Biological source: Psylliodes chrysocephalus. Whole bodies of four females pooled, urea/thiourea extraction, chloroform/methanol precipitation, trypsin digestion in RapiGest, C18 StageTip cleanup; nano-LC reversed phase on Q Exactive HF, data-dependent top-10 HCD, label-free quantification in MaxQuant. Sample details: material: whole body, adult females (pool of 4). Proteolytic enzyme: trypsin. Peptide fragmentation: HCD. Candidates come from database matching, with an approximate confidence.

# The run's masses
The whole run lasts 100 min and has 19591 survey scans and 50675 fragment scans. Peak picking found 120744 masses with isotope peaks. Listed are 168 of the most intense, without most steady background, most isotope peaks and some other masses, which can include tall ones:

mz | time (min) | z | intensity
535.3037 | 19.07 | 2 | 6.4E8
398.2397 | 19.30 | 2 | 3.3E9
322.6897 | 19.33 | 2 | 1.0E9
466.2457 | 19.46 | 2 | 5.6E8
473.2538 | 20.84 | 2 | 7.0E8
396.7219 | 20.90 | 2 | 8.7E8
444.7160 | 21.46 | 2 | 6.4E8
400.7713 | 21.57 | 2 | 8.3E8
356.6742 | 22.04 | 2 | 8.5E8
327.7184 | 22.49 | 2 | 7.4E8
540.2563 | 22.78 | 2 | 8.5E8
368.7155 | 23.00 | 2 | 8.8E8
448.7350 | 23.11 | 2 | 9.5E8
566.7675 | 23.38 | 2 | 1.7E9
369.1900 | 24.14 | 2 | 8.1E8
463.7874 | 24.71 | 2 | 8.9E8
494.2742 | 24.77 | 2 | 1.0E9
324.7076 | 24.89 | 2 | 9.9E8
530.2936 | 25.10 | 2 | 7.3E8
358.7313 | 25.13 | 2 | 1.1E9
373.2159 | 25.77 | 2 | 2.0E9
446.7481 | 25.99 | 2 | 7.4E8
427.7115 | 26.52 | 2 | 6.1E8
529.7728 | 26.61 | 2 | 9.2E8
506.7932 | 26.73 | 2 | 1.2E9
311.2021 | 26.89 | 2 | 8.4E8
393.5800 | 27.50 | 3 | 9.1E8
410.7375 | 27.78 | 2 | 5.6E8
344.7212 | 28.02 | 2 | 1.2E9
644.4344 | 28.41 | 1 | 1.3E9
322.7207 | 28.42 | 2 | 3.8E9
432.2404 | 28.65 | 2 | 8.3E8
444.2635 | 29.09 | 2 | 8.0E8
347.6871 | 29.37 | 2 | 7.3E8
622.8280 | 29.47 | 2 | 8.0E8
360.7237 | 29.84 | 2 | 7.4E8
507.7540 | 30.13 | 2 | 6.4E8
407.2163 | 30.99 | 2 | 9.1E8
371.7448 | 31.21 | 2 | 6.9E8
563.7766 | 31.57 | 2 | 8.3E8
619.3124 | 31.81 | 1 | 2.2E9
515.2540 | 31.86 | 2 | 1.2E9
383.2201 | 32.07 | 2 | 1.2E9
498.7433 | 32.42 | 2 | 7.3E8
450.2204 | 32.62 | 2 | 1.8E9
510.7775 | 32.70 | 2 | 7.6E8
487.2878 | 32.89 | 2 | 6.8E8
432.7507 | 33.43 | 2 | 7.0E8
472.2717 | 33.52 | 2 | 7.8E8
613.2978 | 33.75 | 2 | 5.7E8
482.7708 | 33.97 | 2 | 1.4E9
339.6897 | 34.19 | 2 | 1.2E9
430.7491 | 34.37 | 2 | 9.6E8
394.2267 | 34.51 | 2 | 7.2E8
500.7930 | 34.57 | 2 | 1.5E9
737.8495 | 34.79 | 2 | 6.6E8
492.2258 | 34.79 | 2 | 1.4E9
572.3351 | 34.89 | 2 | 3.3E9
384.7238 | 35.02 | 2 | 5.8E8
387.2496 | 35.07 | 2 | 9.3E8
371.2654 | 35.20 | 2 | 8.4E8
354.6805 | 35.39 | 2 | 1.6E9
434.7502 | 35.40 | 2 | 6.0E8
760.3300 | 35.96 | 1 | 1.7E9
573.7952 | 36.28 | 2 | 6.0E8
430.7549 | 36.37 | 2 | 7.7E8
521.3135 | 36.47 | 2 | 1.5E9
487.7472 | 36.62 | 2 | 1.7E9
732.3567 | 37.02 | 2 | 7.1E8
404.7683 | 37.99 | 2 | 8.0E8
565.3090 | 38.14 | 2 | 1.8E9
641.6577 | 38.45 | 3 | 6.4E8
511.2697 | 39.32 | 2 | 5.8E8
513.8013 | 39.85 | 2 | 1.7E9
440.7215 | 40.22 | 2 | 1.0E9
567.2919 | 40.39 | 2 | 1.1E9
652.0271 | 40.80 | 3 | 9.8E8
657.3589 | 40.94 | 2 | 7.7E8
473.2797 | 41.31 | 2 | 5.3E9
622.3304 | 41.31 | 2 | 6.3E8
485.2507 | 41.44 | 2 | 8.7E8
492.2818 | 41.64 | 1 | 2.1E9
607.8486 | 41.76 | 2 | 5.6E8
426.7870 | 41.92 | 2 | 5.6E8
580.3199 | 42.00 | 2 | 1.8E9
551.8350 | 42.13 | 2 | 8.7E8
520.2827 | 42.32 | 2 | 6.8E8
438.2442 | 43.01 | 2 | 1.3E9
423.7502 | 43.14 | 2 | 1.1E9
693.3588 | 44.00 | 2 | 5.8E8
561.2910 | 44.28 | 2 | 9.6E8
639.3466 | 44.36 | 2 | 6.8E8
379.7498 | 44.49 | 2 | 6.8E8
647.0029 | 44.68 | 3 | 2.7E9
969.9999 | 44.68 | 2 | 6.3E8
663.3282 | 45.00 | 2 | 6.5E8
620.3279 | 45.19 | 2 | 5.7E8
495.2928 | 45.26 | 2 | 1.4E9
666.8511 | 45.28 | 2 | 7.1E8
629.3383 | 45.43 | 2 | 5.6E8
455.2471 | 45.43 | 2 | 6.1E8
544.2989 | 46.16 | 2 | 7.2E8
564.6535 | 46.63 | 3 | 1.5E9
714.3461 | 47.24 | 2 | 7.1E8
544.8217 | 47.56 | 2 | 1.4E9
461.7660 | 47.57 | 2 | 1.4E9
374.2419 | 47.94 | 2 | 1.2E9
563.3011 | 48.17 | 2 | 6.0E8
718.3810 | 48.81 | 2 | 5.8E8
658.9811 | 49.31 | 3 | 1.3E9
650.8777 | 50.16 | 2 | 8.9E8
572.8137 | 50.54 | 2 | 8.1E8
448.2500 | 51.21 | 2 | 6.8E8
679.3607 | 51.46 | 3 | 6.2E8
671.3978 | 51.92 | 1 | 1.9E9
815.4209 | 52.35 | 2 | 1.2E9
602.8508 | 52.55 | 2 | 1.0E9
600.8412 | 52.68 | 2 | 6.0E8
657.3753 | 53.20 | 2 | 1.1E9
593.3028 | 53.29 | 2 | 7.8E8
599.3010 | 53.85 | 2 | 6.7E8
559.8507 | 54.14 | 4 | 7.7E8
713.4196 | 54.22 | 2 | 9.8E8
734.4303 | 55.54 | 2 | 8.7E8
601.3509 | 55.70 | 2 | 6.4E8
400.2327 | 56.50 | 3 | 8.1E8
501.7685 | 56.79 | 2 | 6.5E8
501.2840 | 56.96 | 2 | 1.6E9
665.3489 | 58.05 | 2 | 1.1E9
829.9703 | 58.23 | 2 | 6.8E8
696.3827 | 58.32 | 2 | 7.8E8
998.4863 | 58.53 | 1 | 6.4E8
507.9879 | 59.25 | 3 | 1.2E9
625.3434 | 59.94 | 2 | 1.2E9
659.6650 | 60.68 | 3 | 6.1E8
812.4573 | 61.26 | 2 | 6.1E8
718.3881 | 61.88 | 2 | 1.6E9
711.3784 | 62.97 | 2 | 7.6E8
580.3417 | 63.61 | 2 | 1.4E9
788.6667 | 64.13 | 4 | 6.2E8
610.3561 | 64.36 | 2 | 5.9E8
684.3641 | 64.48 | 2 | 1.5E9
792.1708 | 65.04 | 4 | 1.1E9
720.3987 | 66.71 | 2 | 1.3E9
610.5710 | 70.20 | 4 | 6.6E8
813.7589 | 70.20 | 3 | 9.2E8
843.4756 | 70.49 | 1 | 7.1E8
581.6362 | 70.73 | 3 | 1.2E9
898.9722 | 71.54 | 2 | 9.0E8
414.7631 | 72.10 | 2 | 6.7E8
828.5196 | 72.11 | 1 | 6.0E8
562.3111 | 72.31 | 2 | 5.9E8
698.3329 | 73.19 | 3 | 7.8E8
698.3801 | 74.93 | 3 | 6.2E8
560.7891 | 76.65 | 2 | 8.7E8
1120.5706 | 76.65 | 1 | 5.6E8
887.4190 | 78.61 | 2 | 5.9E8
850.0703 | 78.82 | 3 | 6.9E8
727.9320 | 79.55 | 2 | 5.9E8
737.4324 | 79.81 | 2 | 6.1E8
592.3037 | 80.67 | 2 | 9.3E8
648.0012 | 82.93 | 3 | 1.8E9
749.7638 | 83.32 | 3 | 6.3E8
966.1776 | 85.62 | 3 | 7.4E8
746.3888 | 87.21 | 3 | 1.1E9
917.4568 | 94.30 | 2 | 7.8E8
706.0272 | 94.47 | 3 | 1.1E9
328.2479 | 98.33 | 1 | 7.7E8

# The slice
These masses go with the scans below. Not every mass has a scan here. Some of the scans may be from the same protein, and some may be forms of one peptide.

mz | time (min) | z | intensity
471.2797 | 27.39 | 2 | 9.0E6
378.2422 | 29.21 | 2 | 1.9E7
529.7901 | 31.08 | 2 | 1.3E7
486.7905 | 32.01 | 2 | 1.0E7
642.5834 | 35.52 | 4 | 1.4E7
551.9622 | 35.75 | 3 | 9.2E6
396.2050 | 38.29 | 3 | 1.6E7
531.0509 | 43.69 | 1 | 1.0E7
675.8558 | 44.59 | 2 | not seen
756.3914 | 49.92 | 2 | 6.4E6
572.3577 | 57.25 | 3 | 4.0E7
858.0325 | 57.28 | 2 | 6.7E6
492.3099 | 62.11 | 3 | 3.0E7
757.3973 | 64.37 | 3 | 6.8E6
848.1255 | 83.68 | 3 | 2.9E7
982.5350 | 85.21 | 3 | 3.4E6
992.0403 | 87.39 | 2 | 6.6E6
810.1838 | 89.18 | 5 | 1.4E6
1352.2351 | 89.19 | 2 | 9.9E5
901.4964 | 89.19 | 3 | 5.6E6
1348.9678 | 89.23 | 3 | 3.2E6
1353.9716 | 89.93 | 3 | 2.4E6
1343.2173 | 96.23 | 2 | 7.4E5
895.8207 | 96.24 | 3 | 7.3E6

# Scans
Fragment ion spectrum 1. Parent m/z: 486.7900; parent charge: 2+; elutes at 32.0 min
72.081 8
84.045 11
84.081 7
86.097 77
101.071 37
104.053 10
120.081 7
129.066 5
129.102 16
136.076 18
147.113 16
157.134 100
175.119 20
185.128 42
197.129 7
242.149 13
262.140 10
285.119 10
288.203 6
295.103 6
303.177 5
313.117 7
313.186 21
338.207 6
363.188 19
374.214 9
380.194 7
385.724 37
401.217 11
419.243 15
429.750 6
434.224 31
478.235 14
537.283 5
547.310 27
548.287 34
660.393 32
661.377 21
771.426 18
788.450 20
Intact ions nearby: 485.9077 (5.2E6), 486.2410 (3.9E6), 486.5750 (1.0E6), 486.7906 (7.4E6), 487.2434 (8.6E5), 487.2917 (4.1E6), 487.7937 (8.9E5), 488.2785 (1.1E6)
Peak annotations: 147.113 (y1 +K) | 262.140 (y2 +D) | 363.188 (y3 +T) | 434.224 (y4 +A) | 547.310 (y5 +L) | 660.393 (y6 +L) | 788.450 (y7 +Q) | 185.128 (b2 +AL) | 313.186 (b3 +Q) | 129.102 (y1-H2O) | 771.426 (y7-NH3) | 385.724 (y7-H2O++) | 157.134 (a2) | 242.149 (internal LQ) | 84.045 (Imm-Q-NH3) | 84.081 (Imm-K-NH3) | 86.097 (Imm-L/I) | 101.071 (Imm-Q)
Top hit: ALQLLATDK
Chance of being right: 0.99
Competing matches: -

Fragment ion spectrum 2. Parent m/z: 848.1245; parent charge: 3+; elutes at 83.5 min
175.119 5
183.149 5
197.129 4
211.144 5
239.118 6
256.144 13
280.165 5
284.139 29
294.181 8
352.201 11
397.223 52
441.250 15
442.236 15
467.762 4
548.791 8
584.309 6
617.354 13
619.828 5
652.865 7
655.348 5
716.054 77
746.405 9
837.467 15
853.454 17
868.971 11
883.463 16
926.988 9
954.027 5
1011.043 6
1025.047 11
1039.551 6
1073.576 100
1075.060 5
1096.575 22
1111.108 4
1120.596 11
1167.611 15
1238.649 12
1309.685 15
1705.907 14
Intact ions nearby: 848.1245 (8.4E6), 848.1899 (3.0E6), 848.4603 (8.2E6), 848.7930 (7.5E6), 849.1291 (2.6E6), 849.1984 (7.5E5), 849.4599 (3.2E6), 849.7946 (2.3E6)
Peak annotations: 175.119 (y1 +R) | 746.405 (y6) | 883.463 (y7 +H) | 442.236 (y7++) | 1039.551 (y9 +GV) | 1096.575 (y10 +G) | 548.791 (y10++) | 1167.611 (y11 +A) | 584.309 (y11++) | 1238.649 (y12 +A) | 619.828 (y12++) | 1309.685 (y13 +A) | 655.348 (y13++) | 1705.907 (y16 +PWL) | 853.454 (y16++) | 926.988 (y17++ +F) | 1025.047 (y19++ +PV) | 1073.576 (y20++ +P) | 716.054 (y20+++) | 284.139 (b2 +WP) | 397.223 (b3 +I) | 837.467 (b7) | 1120.596 (b9 +PW) | 256.144 (a2) | 183.149 (internal PI-CO) | 197.129 (internal PV) | 211.144 (internal PI) | 294.181 (internal PPV) | 441.250 (internal PPVF)
Top hit: WPIPPVFPWLAAAGGVHESELLR
Chance of being right: 0.98
Competing matches: -

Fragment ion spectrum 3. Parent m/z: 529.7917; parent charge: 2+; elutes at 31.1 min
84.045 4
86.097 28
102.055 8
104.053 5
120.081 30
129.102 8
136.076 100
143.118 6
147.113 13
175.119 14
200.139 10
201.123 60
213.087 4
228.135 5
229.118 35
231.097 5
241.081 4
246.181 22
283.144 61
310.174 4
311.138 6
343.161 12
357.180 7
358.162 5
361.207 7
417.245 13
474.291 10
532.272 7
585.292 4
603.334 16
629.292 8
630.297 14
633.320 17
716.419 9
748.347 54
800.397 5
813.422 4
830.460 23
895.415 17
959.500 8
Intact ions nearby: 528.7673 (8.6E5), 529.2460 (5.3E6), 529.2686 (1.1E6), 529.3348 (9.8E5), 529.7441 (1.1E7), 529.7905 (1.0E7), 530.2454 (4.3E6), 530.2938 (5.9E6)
Peak annotations: 147.113 (y1 +K) | 246.181 (y2 +V) | 361.207 (y3 +D) | 474.291 (y4 +L) | 603.334 (y5 +E) | 716.419 (y6 +I) | 830.460 (y7 +N) | 959.500 (y8 +E) | 229.118 (b2 +VE) | 343.161 (b3 +N) | 585.292 (b5 +IE) | 129.102 (y1-H2O) | 201.123 (a2) | 358.162 (internal ELD) | 84.045 (Imm-E-H2O) | 86.097 (Imm-L/I) | 102.055 (Imm-E)
Top hit: VENIELDVK
Chance of being right: 0.99
Competing matches: -
Apparently also in the isolation window: YFDTDLER (2+, m/z 529.74): 175.119 (y1) | 311.138 (b2) | 417.245 (y3) | 532.272 (y4) | 633.320 (y5) | 748.347 (y6) | 895.415 (y7)

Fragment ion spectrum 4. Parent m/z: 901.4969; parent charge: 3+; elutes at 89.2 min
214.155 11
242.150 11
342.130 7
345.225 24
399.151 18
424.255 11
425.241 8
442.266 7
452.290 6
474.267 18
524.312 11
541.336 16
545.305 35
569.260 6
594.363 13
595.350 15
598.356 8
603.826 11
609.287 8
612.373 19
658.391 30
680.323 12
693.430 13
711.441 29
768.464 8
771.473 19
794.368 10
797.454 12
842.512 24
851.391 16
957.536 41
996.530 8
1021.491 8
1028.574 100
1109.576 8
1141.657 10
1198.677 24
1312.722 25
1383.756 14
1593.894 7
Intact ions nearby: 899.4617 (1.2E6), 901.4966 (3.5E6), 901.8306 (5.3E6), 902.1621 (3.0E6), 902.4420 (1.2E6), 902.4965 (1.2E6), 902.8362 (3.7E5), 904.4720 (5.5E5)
Peak annotations: 345.225 (y3 +GIR) | 474.267 (y4 +E) | 545.305 (y5 +A) | 658.391 (y6 +L) | 771.473 (y7 +L) | 842.512 (y8 +A) | 957.536 (y9 +D) | 1028.574 (y10 +A) | 1141.657 (y11 +I) | 1198.677 (y12 +G) | 1312.722 (y13 +N) | 1383.756 (y14 +A) | 1593.894 (y16 +PL) | 797.454 (y16++) | 996.530 (y20++) | 242.150 (b2 +QI) | 442.266 (b4 +SL) | 541.336 (b5 +V) | 612.373 (b6 +A) | 711.441 (b7 +V) | 768.464 (b8 +G) | 1109.576 (b11 +PED) | 424.255 (b4-H2O) | 425.241 (b4-NH3) | 524.312 (b5-NH3) | 594.363 (b6-H2O) | 595.350 (b6-NH3) | 693.430 (b7-H2O) | 214.155 (a2) | 342.130 (internal PED) | 399.151 (internal GPED)
Top hit: QISLVAVGPEDPLANGIADALLAEGIR
Chance of being right: 0.99
Competing matches: -

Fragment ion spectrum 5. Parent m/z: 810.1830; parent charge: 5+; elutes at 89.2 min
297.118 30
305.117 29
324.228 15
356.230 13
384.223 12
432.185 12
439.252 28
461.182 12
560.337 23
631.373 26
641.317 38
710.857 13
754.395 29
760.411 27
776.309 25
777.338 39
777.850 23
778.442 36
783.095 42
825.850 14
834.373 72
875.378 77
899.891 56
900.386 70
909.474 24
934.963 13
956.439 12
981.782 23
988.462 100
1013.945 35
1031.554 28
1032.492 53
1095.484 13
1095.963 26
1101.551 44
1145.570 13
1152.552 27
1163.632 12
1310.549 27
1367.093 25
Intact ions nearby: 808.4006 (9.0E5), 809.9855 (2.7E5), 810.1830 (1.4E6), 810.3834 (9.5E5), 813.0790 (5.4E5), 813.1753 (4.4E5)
Peak annotations: 760.411 (y6) | 1031.554 (y9 +GTL) | 777.338 (y13++) | 834.373 (y14++ +N) | 899.891 (y15++ +M) | 956.439 (y16++ +I) | 1013.945 (y17++ +D) | 1095.484 (y18++ +Y) | 1310.549 (y22++) | 1367.093 (y23++ +L) | 981.782 (y25+++ +PL) | 776.309 (b7) | 875.378 (b8 +V) | 988.462 (b9 +I) | 1101.551 (b10 +L) | 825.850 (y14-NH3++) | 324.228 (internal ILP) | 439.252 (internal PLLD) | 641.317 (internal PLLDSD) | 900.386 (y15++ M+1)
Top hit: FGDPETEVILPLLDSDLYDIMNSC[+57.0215]C[+57.0215]DGTLDKQEIK at M+3
Chance of being right: 0.90
Competing matches: -

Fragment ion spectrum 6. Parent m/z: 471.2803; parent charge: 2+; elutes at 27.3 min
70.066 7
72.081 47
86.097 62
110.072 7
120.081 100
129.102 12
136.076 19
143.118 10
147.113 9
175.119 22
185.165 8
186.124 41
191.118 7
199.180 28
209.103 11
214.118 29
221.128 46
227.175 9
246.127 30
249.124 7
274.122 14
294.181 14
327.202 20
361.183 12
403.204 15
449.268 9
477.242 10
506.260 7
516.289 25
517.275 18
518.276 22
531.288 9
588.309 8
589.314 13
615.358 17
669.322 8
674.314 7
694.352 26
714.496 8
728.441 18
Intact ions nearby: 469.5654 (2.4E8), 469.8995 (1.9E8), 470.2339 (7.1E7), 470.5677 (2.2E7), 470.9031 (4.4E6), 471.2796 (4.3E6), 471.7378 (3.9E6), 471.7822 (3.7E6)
Peak annotations: 175.119 (y1 +R) | 403.204 (y5) | 516.289 (y6 +I) | 615.358 (y7 +V) | 728.441 (y8 +L) | 214.118 (b2 +NV) | 327.202 (b3 +L) | 186.124 (a2) | 72.081 (Imm-V) | 86.097 (Imm-L/I)
Top hit: NVLVIGGGGR
Chance of being right: 0.99
Competing matches: -

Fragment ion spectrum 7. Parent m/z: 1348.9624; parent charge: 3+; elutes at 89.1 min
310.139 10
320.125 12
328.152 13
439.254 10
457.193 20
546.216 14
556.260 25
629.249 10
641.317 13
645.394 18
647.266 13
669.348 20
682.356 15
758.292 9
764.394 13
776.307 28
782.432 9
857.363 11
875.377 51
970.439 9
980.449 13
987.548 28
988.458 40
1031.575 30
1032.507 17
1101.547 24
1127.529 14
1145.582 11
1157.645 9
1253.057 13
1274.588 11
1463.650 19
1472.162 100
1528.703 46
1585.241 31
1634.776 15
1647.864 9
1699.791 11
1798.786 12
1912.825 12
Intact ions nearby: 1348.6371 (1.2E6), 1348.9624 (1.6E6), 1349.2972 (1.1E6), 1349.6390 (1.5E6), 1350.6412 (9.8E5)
Peak annotations: 645.394 (y5) | 1031.575 (y9) | 1798.786 (y15) | 1253.057 (y21++) | 1472.162 (y25++) | 1528.703 (y26++ +L) | 1585.241 (y27++ +I) | 1634.776 (y28++ +V) | 320.125 (b3 +FGD) | 546.216 (b5 +PE) | 647.266 (b6 +T) | 776.307 (b7 +E) | 875.377 (b8 +V) | 988.458 (b9 +I) | 1101.547 (b10 +L) | 1463.650 (y25-NH3++) | 629.249 (b6-H2O) | 758.292 (b7-H2O) | 857.363 (b8-H2O) | 970.439 (b9-H2O) | 310.139 (internal PET-H2O) | 328.152 (internal PET) | 439.254 (internal PLLD) | 457.193 (internal PETE) | 556.260 (internal PETEV) | 641.317 (internal PLLDSD) | 669.348 (internal PETEVI)
Top hit: FGDPETEVILPLLDSDLYDIMNSC[+57.0215]C[+57.0215]DGTLDKQEIK at M+1
Chance of being right: 0.90
Competing matches: -

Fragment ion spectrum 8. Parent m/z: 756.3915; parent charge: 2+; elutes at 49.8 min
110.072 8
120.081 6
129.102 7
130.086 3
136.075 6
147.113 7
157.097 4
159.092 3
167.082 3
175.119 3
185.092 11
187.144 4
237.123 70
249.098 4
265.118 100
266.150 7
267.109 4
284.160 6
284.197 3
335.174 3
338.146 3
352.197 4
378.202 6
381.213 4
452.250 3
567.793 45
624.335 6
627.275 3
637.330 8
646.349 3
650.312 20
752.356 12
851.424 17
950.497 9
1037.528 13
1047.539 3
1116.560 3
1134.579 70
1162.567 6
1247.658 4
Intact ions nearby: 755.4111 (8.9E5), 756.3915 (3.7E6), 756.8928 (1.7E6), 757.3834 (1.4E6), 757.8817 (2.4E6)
Peak annotations: 147.113 (y1 +K) | 381.213 (y3 +SF) | 452.250 (y4 +A) | 637.330 (y6 +NA) | 752.356 (y7 +D) | 851.424 (y8 +V) | 950.497 (y9 +V) | 1037.528 (y10 +S) | 1134.579 (y11 +P) | 567.793 (y11++) | 1247.658 (y12 +I) | 624.335 (y12++) | 265.118 (b2 +TY) | 378.202 (b3 +I) | 129.102 (y1-H2O) | 130.086 (y1-NH3) | 1116.560 (y11-H2O) | 237.123 (a2) | 157.097 (internal PS-CO) | 167.082 (internal PS-H2O) | 185.092 (internal PS) | 266.150 (internal PSV-H2O) | 284.160 (internal PSV) | 120.081 (Imm-F) | 136.075 (Imm-Y)
Top hit: TYIPSVVDNAASFK
Chance of being right: 0.99
Competing matches: -
Apparently also in the isolation window: TLHDELEVIEGMK (2+, m/z 757.38): 335.174 (y3) | 352.197 (b3) | 1047.539 (y9) | 1162.567 (y10)

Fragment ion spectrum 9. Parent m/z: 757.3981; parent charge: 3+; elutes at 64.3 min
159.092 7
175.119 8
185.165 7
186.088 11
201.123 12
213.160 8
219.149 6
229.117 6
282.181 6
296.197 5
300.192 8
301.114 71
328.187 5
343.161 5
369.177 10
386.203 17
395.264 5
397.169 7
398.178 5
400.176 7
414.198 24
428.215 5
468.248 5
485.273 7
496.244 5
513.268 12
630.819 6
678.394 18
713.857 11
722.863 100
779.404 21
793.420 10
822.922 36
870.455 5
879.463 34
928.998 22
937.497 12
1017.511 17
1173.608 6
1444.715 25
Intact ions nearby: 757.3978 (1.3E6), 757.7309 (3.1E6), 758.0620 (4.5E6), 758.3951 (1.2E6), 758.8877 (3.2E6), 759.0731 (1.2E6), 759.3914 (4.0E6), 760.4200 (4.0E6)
Peak annotations: 175.119 (y1 +R) | 678.394 (y6) | 793.420 (y7 +N[+0.9840]) | 1017.511 (y9 +HS) | 1173.608 (y11 +GV) | 630.819 (y12++ +S) | 1444.715 (y14 +PS) | 722.863 (y14++) | 779.404 (y15++ +L) | 822.922 (y16++ +S) | 879.463 (y17++ +I) | 928.998 (y18++ +V) | 186.088 (b2 +AN) | 301.114 (b3 +D) | 414.198 (b4 +I) | 513.268 (b5 +V) | 713.857 (y14-H2O++) | 870.455 (y17-H2O++) | 397.169 (b4-NH3) | 496.244 (b5-NH3) | 386.203 (a4) | 485.273 (a5) | 185.165 (internal IV-CO) | 201.123 (internal IS) | 213.160 (internal IV) | 229.117 (internal DI) | 282.181 (internal VIS-H2O) | 300.192 (internal VIS) | 328.187 (internal DIV) | 343.161 (internal NDI) | 428.215 (internal PSSGV)
Top hit: ANDIVISLPSSGVHSN[+0.9840]GFSLVR
Chance of being right: 0.98
Competing matches: -

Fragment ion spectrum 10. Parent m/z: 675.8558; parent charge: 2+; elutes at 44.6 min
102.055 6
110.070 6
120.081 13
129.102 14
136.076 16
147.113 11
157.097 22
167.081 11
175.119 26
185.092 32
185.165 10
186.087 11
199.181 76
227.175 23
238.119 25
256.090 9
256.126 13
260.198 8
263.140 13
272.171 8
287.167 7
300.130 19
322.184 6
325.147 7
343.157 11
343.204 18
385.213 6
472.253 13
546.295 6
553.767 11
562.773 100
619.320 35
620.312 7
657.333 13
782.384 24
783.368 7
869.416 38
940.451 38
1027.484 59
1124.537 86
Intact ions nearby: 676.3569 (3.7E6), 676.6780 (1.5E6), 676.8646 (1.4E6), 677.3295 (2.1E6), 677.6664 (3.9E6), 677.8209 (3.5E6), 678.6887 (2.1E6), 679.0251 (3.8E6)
Peak annotations: 175.119 (y1 +R) | 272.171 (y2 +P) | 472.253 (y4 +EA) | 619.320 (y5 +F) | 782.384 (y6 +Y) | 869.416 (y7 +S) | 940.451 (y8 +A) | 1027.484 (y9 +S) | 1124.537 (y10 +P) | 562.773 (y10++) | 227.175 (b2 +II) | 553.767 (y10-H2O++) | 199.181 (a2) | 157.097 (internal PS-CO) | 167.081 (internal PS-H2O) | 185.092 (internal PS) | 102.055 (Imm-E) | 120.081 (Imm-F) | 136.076 (Imm-Y)
Top hit: IIPSASYFEAPR
Chance of being right: 0.99
Competing matches: -

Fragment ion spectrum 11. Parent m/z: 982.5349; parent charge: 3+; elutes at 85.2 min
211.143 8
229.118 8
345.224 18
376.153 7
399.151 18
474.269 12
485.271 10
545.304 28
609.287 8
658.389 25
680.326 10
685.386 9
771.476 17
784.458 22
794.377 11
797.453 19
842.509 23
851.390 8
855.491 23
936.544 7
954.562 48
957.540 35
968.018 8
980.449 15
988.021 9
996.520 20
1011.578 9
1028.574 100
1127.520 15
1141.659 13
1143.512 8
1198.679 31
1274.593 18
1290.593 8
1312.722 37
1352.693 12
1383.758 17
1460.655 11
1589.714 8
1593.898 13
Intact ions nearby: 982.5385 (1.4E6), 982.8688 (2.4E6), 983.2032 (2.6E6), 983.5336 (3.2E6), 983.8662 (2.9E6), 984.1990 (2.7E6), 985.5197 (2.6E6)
Compared with scan 4, the neutral mass is about 243.11 Da heavier. Recurring here: scan 4's y10, y11, y12, y13, y14, y16, y16++ and y20++. Moved by the same mass: that scan's b2 to 485.271 (b4 here), b4 to 685.386 (b6 here), b5 to 784.458 (b7 here), b6 to 855.491 (b8 here), b7 to 954.562 (b9 here).
Peak annotations: 345.224 (y3 +GIR) | 474.269 (y4 +E) | 545.304 (y5 +A) | 658.389 (y6 +L) | 771.476 (y7 +L) | 842.509 (y8 +A) | 957.540 (y9 +D) | 1028.574 (y10 +A) | 1141.659 (y11 +I) | 1198.679 (y12 +G) | 1312.722 (y13 +N) | 1383.758 (y14 +A) | 1593.898 (y16 +PL) | 797.453 (y16++) | 968.018 (y19++ +PED) | 996.520 (y20++ +G) | 485.271 (b4) | 685.386 (b6 +SL) | 784.458 (b7 +V) | 855.491 (b8 +A) | 954.562 (b9 +V) | 1011.578 (b10 +G) | 1352.693 (b13 +PED) | 988.021 (y20-NH3++) | 936.544 (b9-H2O) | 211.143 (internal PL) | 399.151 (internal GPED)
Top hit: DKQISLVAVGPEDPLANGIADALLAEGIR
Chance of being right: 0.99
Competing matches: -

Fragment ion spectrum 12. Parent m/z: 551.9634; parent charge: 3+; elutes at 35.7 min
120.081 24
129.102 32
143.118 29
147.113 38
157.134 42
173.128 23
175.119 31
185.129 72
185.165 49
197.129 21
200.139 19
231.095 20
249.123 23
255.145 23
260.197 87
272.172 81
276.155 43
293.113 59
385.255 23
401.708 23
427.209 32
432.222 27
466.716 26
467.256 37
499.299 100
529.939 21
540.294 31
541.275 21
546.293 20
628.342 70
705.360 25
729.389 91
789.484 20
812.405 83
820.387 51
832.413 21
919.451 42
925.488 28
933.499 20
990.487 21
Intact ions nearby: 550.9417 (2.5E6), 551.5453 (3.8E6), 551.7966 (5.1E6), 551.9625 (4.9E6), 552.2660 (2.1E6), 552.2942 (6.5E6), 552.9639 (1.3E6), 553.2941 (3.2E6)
Peak annotations: 175.119 (y1 +R) | 272.172 (y2 +P) | 385.255 (y3 +I) | 499.299 (y4 +N) | 628.342 (y5 +E) | 729.389 (y6 +T) | 427.209 (b4) | 540.294 (b5 +I) | 812.405 (b9) | 925.488 (b10 +L) | 255.145 (y2-NH3) | 120.081 (Imm-F)
Top hit: AFAHITGGGLTENIPR
Chance of being right: 0.99
Competing matches: -

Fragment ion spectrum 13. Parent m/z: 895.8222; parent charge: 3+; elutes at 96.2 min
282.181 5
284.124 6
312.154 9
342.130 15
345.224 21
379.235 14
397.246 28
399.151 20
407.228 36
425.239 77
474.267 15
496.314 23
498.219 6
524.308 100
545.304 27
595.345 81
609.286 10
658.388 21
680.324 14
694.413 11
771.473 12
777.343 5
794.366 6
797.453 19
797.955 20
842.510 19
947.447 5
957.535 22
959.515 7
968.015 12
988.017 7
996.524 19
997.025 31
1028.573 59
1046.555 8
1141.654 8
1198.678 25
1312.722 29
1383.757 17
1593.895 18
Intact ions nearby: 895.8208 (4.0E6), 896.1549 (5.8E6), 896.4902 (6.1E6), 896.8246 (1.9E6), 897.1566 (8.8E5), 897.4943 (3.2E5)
Compared with scan 4, this peptide measures about 17.02 Da lighter. The peaks in common include scan 4's y10, y11, y12, y13, y14, y16, y16++ and y20++. Moved by the same mass: scan 4's b4 to 425.239, b5 to 524.308, b6 to 595.345, b7 to 694.413.
Peak annotations: 345.224 (y3 +GIR) | 474.267 (y4 +E) | 545.304 (y5 +A) | 658.388 (y6 +L) | 771.473 (y7 +L) | 842.510 (y8 +A) | 957.535 (y9 +D) | 1028.573 (y10 +A) | 1141.654 (y11 +I) | 1198.678 (y12 +G) | 1312.722 (y13 +N) | 1383.757 (y14 +A) | 1593.895 (y16 +PL) | 797.453 (y16++) | 968.015 (y19++ +PED) | 996.524 (y20++ +G) | 312.154 (b3 +[-17.0265]-QIS) | 425.239 (b4 +L) | 524.308 (b5 +V) | 595.345 (b6 +A) | 694.413 (b7 +V) | 988.017 (y20-NH3++) | 407.228 (b4-H2O) | 959.515 (b10-H2O) | 397.246 (a4) | 496.314 (a5) | 282.181 (internal PLA) | 284.124 (internal GPE) | 342.130 (internal PED) | 399.151 (internal GPED) | 797.955 (y16++ M+1) | 997.025 (y20++ M+1)
Top hit: [-17.0265]-QISLVAVGPEDPLANGIADALLAEGIR
Chance of being right: 0.99
Competing matches: -

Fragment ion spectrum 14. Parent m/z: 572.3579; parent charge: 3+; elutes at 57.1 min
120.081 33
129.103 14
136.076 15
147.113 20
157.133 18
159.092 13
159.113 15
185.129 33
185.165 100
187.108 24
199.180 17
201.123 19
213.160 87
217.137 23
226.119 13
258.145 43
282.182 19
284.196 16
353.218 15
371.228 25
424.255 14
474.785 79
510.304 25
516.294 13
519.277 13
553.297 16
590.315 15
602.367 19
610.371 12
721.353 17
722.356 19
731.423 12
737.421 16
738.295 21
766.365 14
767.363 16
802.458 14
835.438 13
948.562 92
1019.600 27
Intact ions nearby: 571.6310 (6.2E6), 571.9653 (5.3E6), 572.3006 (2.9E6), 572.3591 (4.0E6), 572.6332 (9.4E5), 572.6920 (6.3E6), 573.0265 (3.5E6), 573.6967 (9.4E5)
Peak annotations: 147.113 (y1 +K) | 610.371 (y6) | 948.562 (y9 +PQL) | 474.785 (y9++) | 1019.600 (y10 +A) | 510.304 (y10++) | 602.367 (y12++ +AL) | 213.160 (b2 +VL) | 129.103 (y1-H2O) | 201.123 (y2-NH3) | 185.165 (a2) | 157.133 (internal AL-CO) | 159.113 (internal SV-CO) | 185.129 (internal AL) | 187.108 (internal SV) | 226.119 (internal PQ) | 258.145 (internal SVA) | 282.182 (internal LAP) | 284.196 (internal VAL) | 353.218 (internal ALAP) | 371.228 (internal ISVA)
Top hit: VLISVALAPQLHIAAAK
Chance of being right: 0.90
Competing matches: -
Apparently also in the isolation window: GHQGPAAFLIMASGLDK (3+, m/z 571.63): 519.277 (y5) | 590.315 (y6) | 721.353 (y7) | 766.365 (b8)

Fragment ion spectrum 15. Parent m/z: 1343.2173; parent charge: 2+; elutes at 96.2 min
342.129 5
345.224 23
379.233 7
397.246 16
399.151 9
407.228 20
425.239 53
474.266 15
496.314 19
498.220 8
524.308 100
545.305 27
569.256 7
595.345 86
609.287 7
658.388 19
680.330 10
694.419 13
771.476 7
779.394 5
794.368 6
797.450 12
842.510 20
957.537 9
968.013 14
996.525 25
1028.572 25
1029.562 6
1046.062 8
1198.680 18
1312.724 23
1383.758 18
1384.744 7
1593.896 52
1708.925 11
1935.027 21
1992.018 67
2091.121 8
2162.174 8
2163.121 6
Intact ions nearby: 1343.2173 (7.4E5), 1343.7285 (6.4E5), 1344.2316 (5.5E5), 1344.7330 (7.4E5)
The same neutral mass as scan 13, in a different charge state and at about the same time. Shared peaks include scan 13's y10, y12, y13, y14, y16, y16++, y19++ and y20++.
Peak annotations: 345.224 (y3 +GIR) | 474.266 (y4 +E) | 545.305 (y5 +A) | 658.388 (y6 +L) | 771.476 (y7 +L) | 842.510 (y8 +A) | 957.537 (y9 +D) | 1028.572 (y10 +A) | 1198.680 (y12 +GI) | 1312.724 (y13 +N) | 1383.758 (y14 +A) | 1593.896 (y16 +PL) | 797.450 (y16++) | 1708.925 (y17 +D) | 1935.027 (y19 +PE) | 968.013 (y19++) | 996.525 (y20++ +G) | 2091.121 (y21 +V) | 1046.062 (y21++) | 425.239 (b4) | 524.308 (b5 +V) | 595.345 (b6 +A) | 694.419 (b7 +V) | 407.228 (b4-H2O) | 397.246 (a4) | 496.314 (a5) | 342.129 (internal PED) | 399.151 (internal GPED)
Top hit: [-17.0265]-QISLVAVGPEDPLANGIADALLAEGIR
Chance of being right: 0.90
Competing matches: -

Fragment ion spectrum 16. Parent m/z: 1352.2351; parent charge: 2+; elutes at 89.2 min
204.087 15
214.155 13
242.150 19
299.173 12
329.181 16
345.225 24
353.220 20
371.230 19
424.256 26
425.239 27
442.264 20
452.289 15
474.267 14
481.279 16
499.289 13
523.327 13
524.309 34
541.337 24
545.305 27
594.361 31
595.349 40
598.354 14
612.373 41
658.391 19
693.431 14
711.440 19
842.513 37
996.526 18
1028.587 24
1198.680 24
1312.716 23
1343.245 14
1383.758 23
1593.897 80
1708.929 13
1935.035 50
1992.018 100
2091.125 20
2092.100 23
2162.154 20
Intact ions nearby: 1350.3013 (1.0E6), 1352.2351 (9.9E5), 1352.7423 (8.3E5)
Peak annotations: 345.225 (y3 +GIR) | 474.267 (y4 +E) | 545.305 (y5 +A) | 658.391 (y6 +L) | 842.513 (y8 +AL) | 1028.587 (y10 +AD) | 1198.680 (y12 +GI) | 1312.716 (y13 +N) | 1383.758 (y14 +A) | 1593.897 (y16 +PL) | 1708.929 (y17 +D) | 1935.035 (y19 +PE) | 1992.018 (y20 +G) | 996.526 (y20++) | 2091.125 (y21 +V) | 2162.154 (y22 +A) | 242.150 (b2 +QI) | 329.181 (b3 +S) | 442.264 (b4 +L) | 541.337 (b5 +V) | 612.373 (b6 +A) | 711.440 (b7 +V) | 424.256 (b4-H2O) | 425.239 (b4-NH3) | 523.327 (b5-H2O) | 524.309 (b5-NH3) | 594.361 (b6-H2O) | 595.349 (b6-NH3) | 693.431 (b7-H2O) | 214.155 (a2) | 1343.245 (parent-NH3++) | 299.173 (internal LAN) | 371.230 (internal SLVA)
Top hit: QISLVAVGPEDPLANGIADALLAEGIR at M+1
Chance of being right: 0.99
Competing matches: -

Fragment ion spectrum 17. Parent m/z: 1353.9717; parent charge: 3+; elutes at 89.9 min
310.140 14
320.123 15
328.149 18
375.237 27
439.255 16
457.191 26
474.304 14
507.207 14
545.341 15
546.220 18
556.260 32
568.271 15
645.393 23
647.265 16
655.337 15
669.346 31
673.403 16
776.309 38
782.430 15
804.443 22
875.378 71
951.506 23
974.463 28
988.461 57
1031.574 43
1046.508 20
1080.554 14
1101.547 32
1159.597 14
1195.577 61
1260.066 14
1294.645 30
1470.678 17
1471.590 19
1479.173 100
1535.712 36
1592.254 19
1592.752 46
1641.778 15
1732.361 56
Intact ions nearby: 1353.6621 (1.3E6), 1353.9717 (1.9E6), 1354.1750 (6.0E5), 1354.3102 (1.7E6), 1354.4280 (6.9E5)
Peak annotations: 645.393 (y5) | 1031.574 (y9) | 320.123 (b3 +FGD) | 546.220 (b5 +PE) | 647.265 (b6 +T) | 776.309 (b7 +E) | 875.378 (b8 +V) | 988.461 (b9 +I) | 1101.547 (b10 +L) | 310.140 (internal PET-H2O) | 328.149 (internal PET) | 439.255 (internal PLLD) | 457.191 (internal PETE) | 507.207 (internal DLYD) | 556.260 (internal PETEV) | 669.346 (internal PETEVI)
Top hit: FGDPETEVILPLLDSDLYDIM[+15.9949]NSC[+57.0215]C[+57.0215]DGTLDKQEIK
Chance of being right: 0.90
Competing matches: -

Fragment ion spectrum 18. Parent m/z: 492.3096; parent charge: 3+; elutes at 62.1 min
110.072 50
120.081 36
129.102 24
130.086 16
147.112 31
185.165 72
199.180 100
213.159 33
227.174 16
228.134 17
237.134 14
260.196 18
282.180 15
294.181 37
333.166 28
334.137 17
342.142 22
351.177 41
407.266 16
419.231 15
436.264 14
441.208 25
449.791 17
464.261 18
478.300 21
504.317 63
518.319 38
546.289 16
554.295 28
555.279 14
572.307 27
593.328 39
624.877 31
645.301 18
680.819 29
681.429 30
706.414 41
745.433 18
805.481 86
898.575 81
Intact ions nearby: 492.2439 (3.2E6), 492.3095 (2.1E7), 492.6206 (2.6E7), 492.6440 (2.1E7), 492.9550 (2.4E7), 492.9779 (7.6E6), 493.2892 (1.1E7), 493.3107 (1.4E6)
Peak annotations: 147.112 (y1 +K) | 294.181 (y2 +F) | 407.266 (y3 +L) | 504.317 (y4 +P) | 898.575 (y8) | 449.791 (y8++) | 518.319 (y9++ +H) | 624.877 (y11++ +NV) | 227.174 (b2 +LL) | 745.433 (b7) | 129.102 (y1-H2O) | 130.086 (y1-NH3) | 199.180 (a2) | 228.134 (internal LN) | 237.134 (internal VH) | 282.180 (internal PAL) | 351.177 (internal NVH) | 464.261 (internal LNVH) | 110.072 (Imm-H) | 120.081 (Imm-F)
Top hit: LLNVHPALLPLFK
Chance of being right: 0.99
Competing matches: -
Apparently also in the isolation window: VISGNTVVIDAFIK (3+, m/z 492.62): 213.159 (b2) | 260.196 (y2) | 478.300 (y4) | 572.307 (b6) | 593.328 (y5) | 706.414 (y6) | 805.481 (y7)

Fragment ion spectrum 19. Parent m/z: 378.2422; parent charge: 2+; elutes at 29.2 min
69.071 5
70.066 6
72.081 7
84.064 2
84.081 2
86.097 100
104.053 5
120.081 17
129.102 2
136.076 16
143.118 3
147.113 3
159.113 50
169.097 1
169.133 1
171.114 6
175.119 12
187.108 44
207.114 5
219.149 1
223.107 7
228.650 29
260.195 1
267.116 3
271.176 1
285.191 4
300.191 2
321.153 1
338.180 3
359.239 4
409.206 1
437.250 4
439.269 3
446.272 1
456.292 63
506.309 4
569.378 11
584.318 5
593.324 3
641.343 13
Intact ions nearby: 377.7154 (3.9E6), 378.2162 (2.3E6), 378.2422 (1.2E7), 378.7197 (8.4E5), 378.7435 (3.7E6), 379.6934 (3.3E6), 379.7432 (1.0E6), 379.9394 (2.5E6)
Peak annotations: 175.119 (y1 +R) | 359.239 (y3 +AI) | 456.292 (y4 +P) | 228.650 (y4++) | 569.378 (y5 +I) | 285.191 (y5++) | 187.108 (b2 +SV) | 300.191 (b3 +I) | 271.176 (y2-NH3) | 439.269 (y4-NH3) | 169.097 (b2-H2O) | 159.113 (a2) | 70.066 (Imm-P) | 72.081 (Imm-V) | 86.097 (Imm-L/I)
Top hit: SVIPAIR
Chance of being right: 0.85
Competing matches: -

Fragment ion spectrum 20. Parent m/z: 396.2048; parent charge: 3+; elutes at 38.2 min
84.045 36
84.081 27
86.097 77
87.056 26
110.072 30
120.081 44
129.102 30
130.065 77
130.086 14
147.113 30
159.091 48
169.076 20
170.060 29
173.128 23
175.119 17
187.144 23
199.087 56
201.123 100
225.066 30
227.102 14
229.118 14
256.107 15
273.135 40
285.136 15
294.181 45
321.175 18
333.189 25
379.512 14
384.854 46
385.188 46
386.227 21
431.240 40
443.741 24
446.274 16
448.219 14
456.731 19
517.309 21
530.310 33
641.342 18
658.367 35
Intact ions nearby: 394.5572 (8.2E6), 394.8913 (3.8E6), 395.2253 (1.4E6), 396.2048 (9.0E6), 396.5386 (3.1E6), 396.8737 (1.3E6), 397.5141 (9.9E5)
Peak annotations: 147.113 (y1 +K) | 294.181 (y2 +F) | 431.240 (y3 +H) | 530.310 (y4 +V) | 658.367 (y5 +Q) | 386.227 (y6++ +I) | 443.741 (y7++ +D) | 129.102 (y1-H2O) | 130.086 (y1-NH3) | 641.342 (y5-NH3) | 321.175 (y5-NH3++) | 87.056 (a1) | 273.135 (a2) | 201.123 (internal DI-CO) | 229.118 (internal DI) | 285.136 (internal HF) | 84.045 (Imm-Q-NH3) | 84.081 (Imm-K-NH3) | 86.097 (Imm-L/I) | 110.072 (Imm-H) | 120.081 (Imm-F) | 159.091 (Imm-W)
Top hit: NWDIQVHFK
Chance of being right: 0.99
Competing matches: -

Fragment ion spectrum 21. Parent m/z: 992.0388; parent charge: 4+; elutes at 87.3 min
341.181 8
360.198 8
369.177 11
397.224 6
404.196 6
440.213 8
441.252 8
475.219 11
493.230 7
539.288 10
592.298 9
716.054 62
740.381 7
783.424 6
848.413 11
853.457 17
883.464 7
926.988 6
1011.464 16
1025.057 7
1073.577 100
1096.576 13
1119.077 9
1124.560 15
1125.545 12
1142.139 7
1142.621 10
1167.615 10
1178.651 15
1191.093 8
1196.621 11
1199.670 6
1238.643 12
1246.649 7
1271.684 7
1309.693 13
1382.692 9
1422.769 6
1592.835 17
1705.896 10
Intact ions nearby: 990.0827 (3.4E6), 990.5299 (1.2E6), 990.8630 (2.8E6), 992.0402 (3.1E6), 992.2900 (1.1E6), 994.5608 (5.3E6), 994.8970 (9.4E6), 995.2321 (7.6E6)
Peak annotations: 883.464 (y7) | 1096.576 (y10 +GGV) | 1167.615 (y11 +A) | 1238.643 (y12 +A) | 1309.693 (y13 +A) | 926.988 (y17++) | 1025.057 (y19++ +PV) | 1073.577 (y20++ +P) | 716.054 (y20+++) | 1246.649 (y35+++) | 1422.769 (b14) | 1705.896 (b16 +WP) | 853.457 (b16++) | 1178.651 (b22++) | 1271.684 (b23++ +W) | 369.177 (internal PDGV) | 397.224 (internal WPI) | 440.213 (internal PDGVA) | 441.252 (internal PPVF)
Top hit: ILPDGVAVELDATKWPIPPVFPWLAAAGGVHESELLR at M+1
Chance of being right: 0.90
Competing matches: -

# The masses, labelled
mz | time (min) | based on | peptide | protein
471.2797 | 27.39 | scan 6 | NVLVIGGGGR | Trifunctional purine biosynthetic protein adenosine-3 (A0A9P0CQ12)
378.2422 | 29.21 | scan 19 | SVIPAIR | Trifunctional purine biosynthetic protein adenosine-3 (A0A9P0CQ12)
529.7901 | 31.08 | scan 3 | VENIELDVK | Trifunctional purine biosynthetic protein adenosine-3 (A0A9P0CQ12)
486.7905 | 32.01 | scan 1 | ALQLLATDK | Trifunctional purine biosynthetic protein adenosine-3 (A0A9P0CQ12)
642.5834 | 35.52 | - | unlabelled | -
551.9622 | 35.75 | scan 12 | AFAHITGGGLTENIPR | Trifunctional purine biosynthetic protein adenosine-3 (A0A9P0CQ12)
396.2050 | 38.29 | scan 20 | NWDIQVHFK | L-type lectin-like domain-containing protein (A0A9P0D757)
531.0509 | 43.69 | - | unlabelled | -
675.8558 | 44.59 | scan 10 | IIPSASYFEAPR | L-type lectin-like domain-containing protein (A0A9P0D757)
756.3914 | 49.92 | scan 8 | TYIPSVVDNAASFK | Trifunctional purine biosynthetic protein adenosine-3 (A0A9P0CQ12)
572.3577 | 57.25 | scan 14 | VLISVALAPQLHIAAAK | Trifunctional purine biosynthetic protein adenosine-3 (A0A9P0CQ12)
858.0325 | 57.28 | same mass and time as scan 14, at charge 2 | VLISVALAPQLHIAAAK | Trifunctional purine biosynthetic protein adenosine-3 (A0A9P0CQ12)
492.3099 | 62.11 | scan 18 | LLNVHPALLPLFK | Trifunctional purine biosynthetic protein adenosine-3 (A0A9P0CQ12)
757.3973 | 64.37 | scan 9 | ANDIVISLPSSGVHSN[+0.9840]GFSLVR | Trifunctional purine biosynthetic protein adenosine-3 (A0A9P0CQ12)
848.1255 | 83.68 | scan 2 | WPIPPVFPWLAAAGGVHESELLR | Trifunctional purine biosynthetic protein adenosine-3 (A0A9P0CQ12)
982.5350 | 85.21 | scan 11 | DKQISLVAVGPEDPLANGIADALLAEGIR | Trifunctional purine biosynthetic protein adenosine-3 (A0A9P0CQ12)
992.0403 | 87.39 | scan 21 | ILPDGVAVELDATKWPIPPVFPWLAAAGGVHESELLR at M+1 | Trifunctional purine biosynthetic protein adenosine-3 (A0A9P0CQ12)
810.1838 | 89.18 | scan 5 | FGDPETEVILPLLDSDLYDIMNSC[+57.0215]C[+57.0215]DGTLDKQEIK at M+3 | Trifunctional purine biosynthetic protein adenosine-3 (A0A9P0CQ12)
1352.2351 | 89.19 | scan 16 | QISLVAVGPEDPLANGIADALLAEGIR at M+1 | Trifunctional purine biosynthetic protein adenosine-3 (A0A9P0CQ12)
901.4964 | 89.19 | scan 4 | QISLVAVGPEDPLANGIADALLAEGIR | Trifunctional purine biosynthetic protein adenosine-3 (A0A9P0CQ12)
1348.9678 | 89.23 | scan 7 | FGDPETEVILPLLDSDLYDIMNSC[+57.0215]C[+57.0215]DGTLDKQEIK at M+1 | Trifunctional purine biosynthetic protein adenosine-3 (A0A9P0CQ12)
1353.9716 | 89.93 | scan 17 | FGDPETEVILPLLDSDLYDIM[+15.9949]NSC[+57.0215]C[+57.0215]DGTLDKQEIK | Trifunctional purine biosynthetic protein adenosine-3 (A0A9P0CQ12)
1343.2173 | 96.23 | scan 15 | [-17.0265]-QISLVAVGPEDPLANGIADALLAEGIR | Trifunctional purine biosynthetic protein adenosine-3 (A0A9P0CQ12)
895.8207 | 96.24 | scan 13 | [-17.0265]-QISLVAVGPEDPLANGIADALLAEGIR | Trifunctional purine biosynthetic protein adenosine-3 (A0A9P0CQ12)

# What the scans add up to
- Scans 1, 2, 3, 4, 5, 6, 7, 8, 9, 11, 12, 13, 14, 15, 16, 17, 18, 19 and 21: 14 peptides of Trifunctional purine biosynthetic protein adenosine-3 (PSYICH_LOCUS6474, A0A9P0CQ12). These scans cover residues 4-13, 45-53, 64-92, 293-327, 387-403, 609-630, 667-673, 679-731, 789-802, 908-920 and 984-992 of its 1004 residues.
- Scans 10 and 20: 2 peptides of L-type lectin-like domain-containing protein (PSYICH_LOCUS15110, A0A9P0D757). These scans cover residues 87-95 and 267-278 of its 371 residues.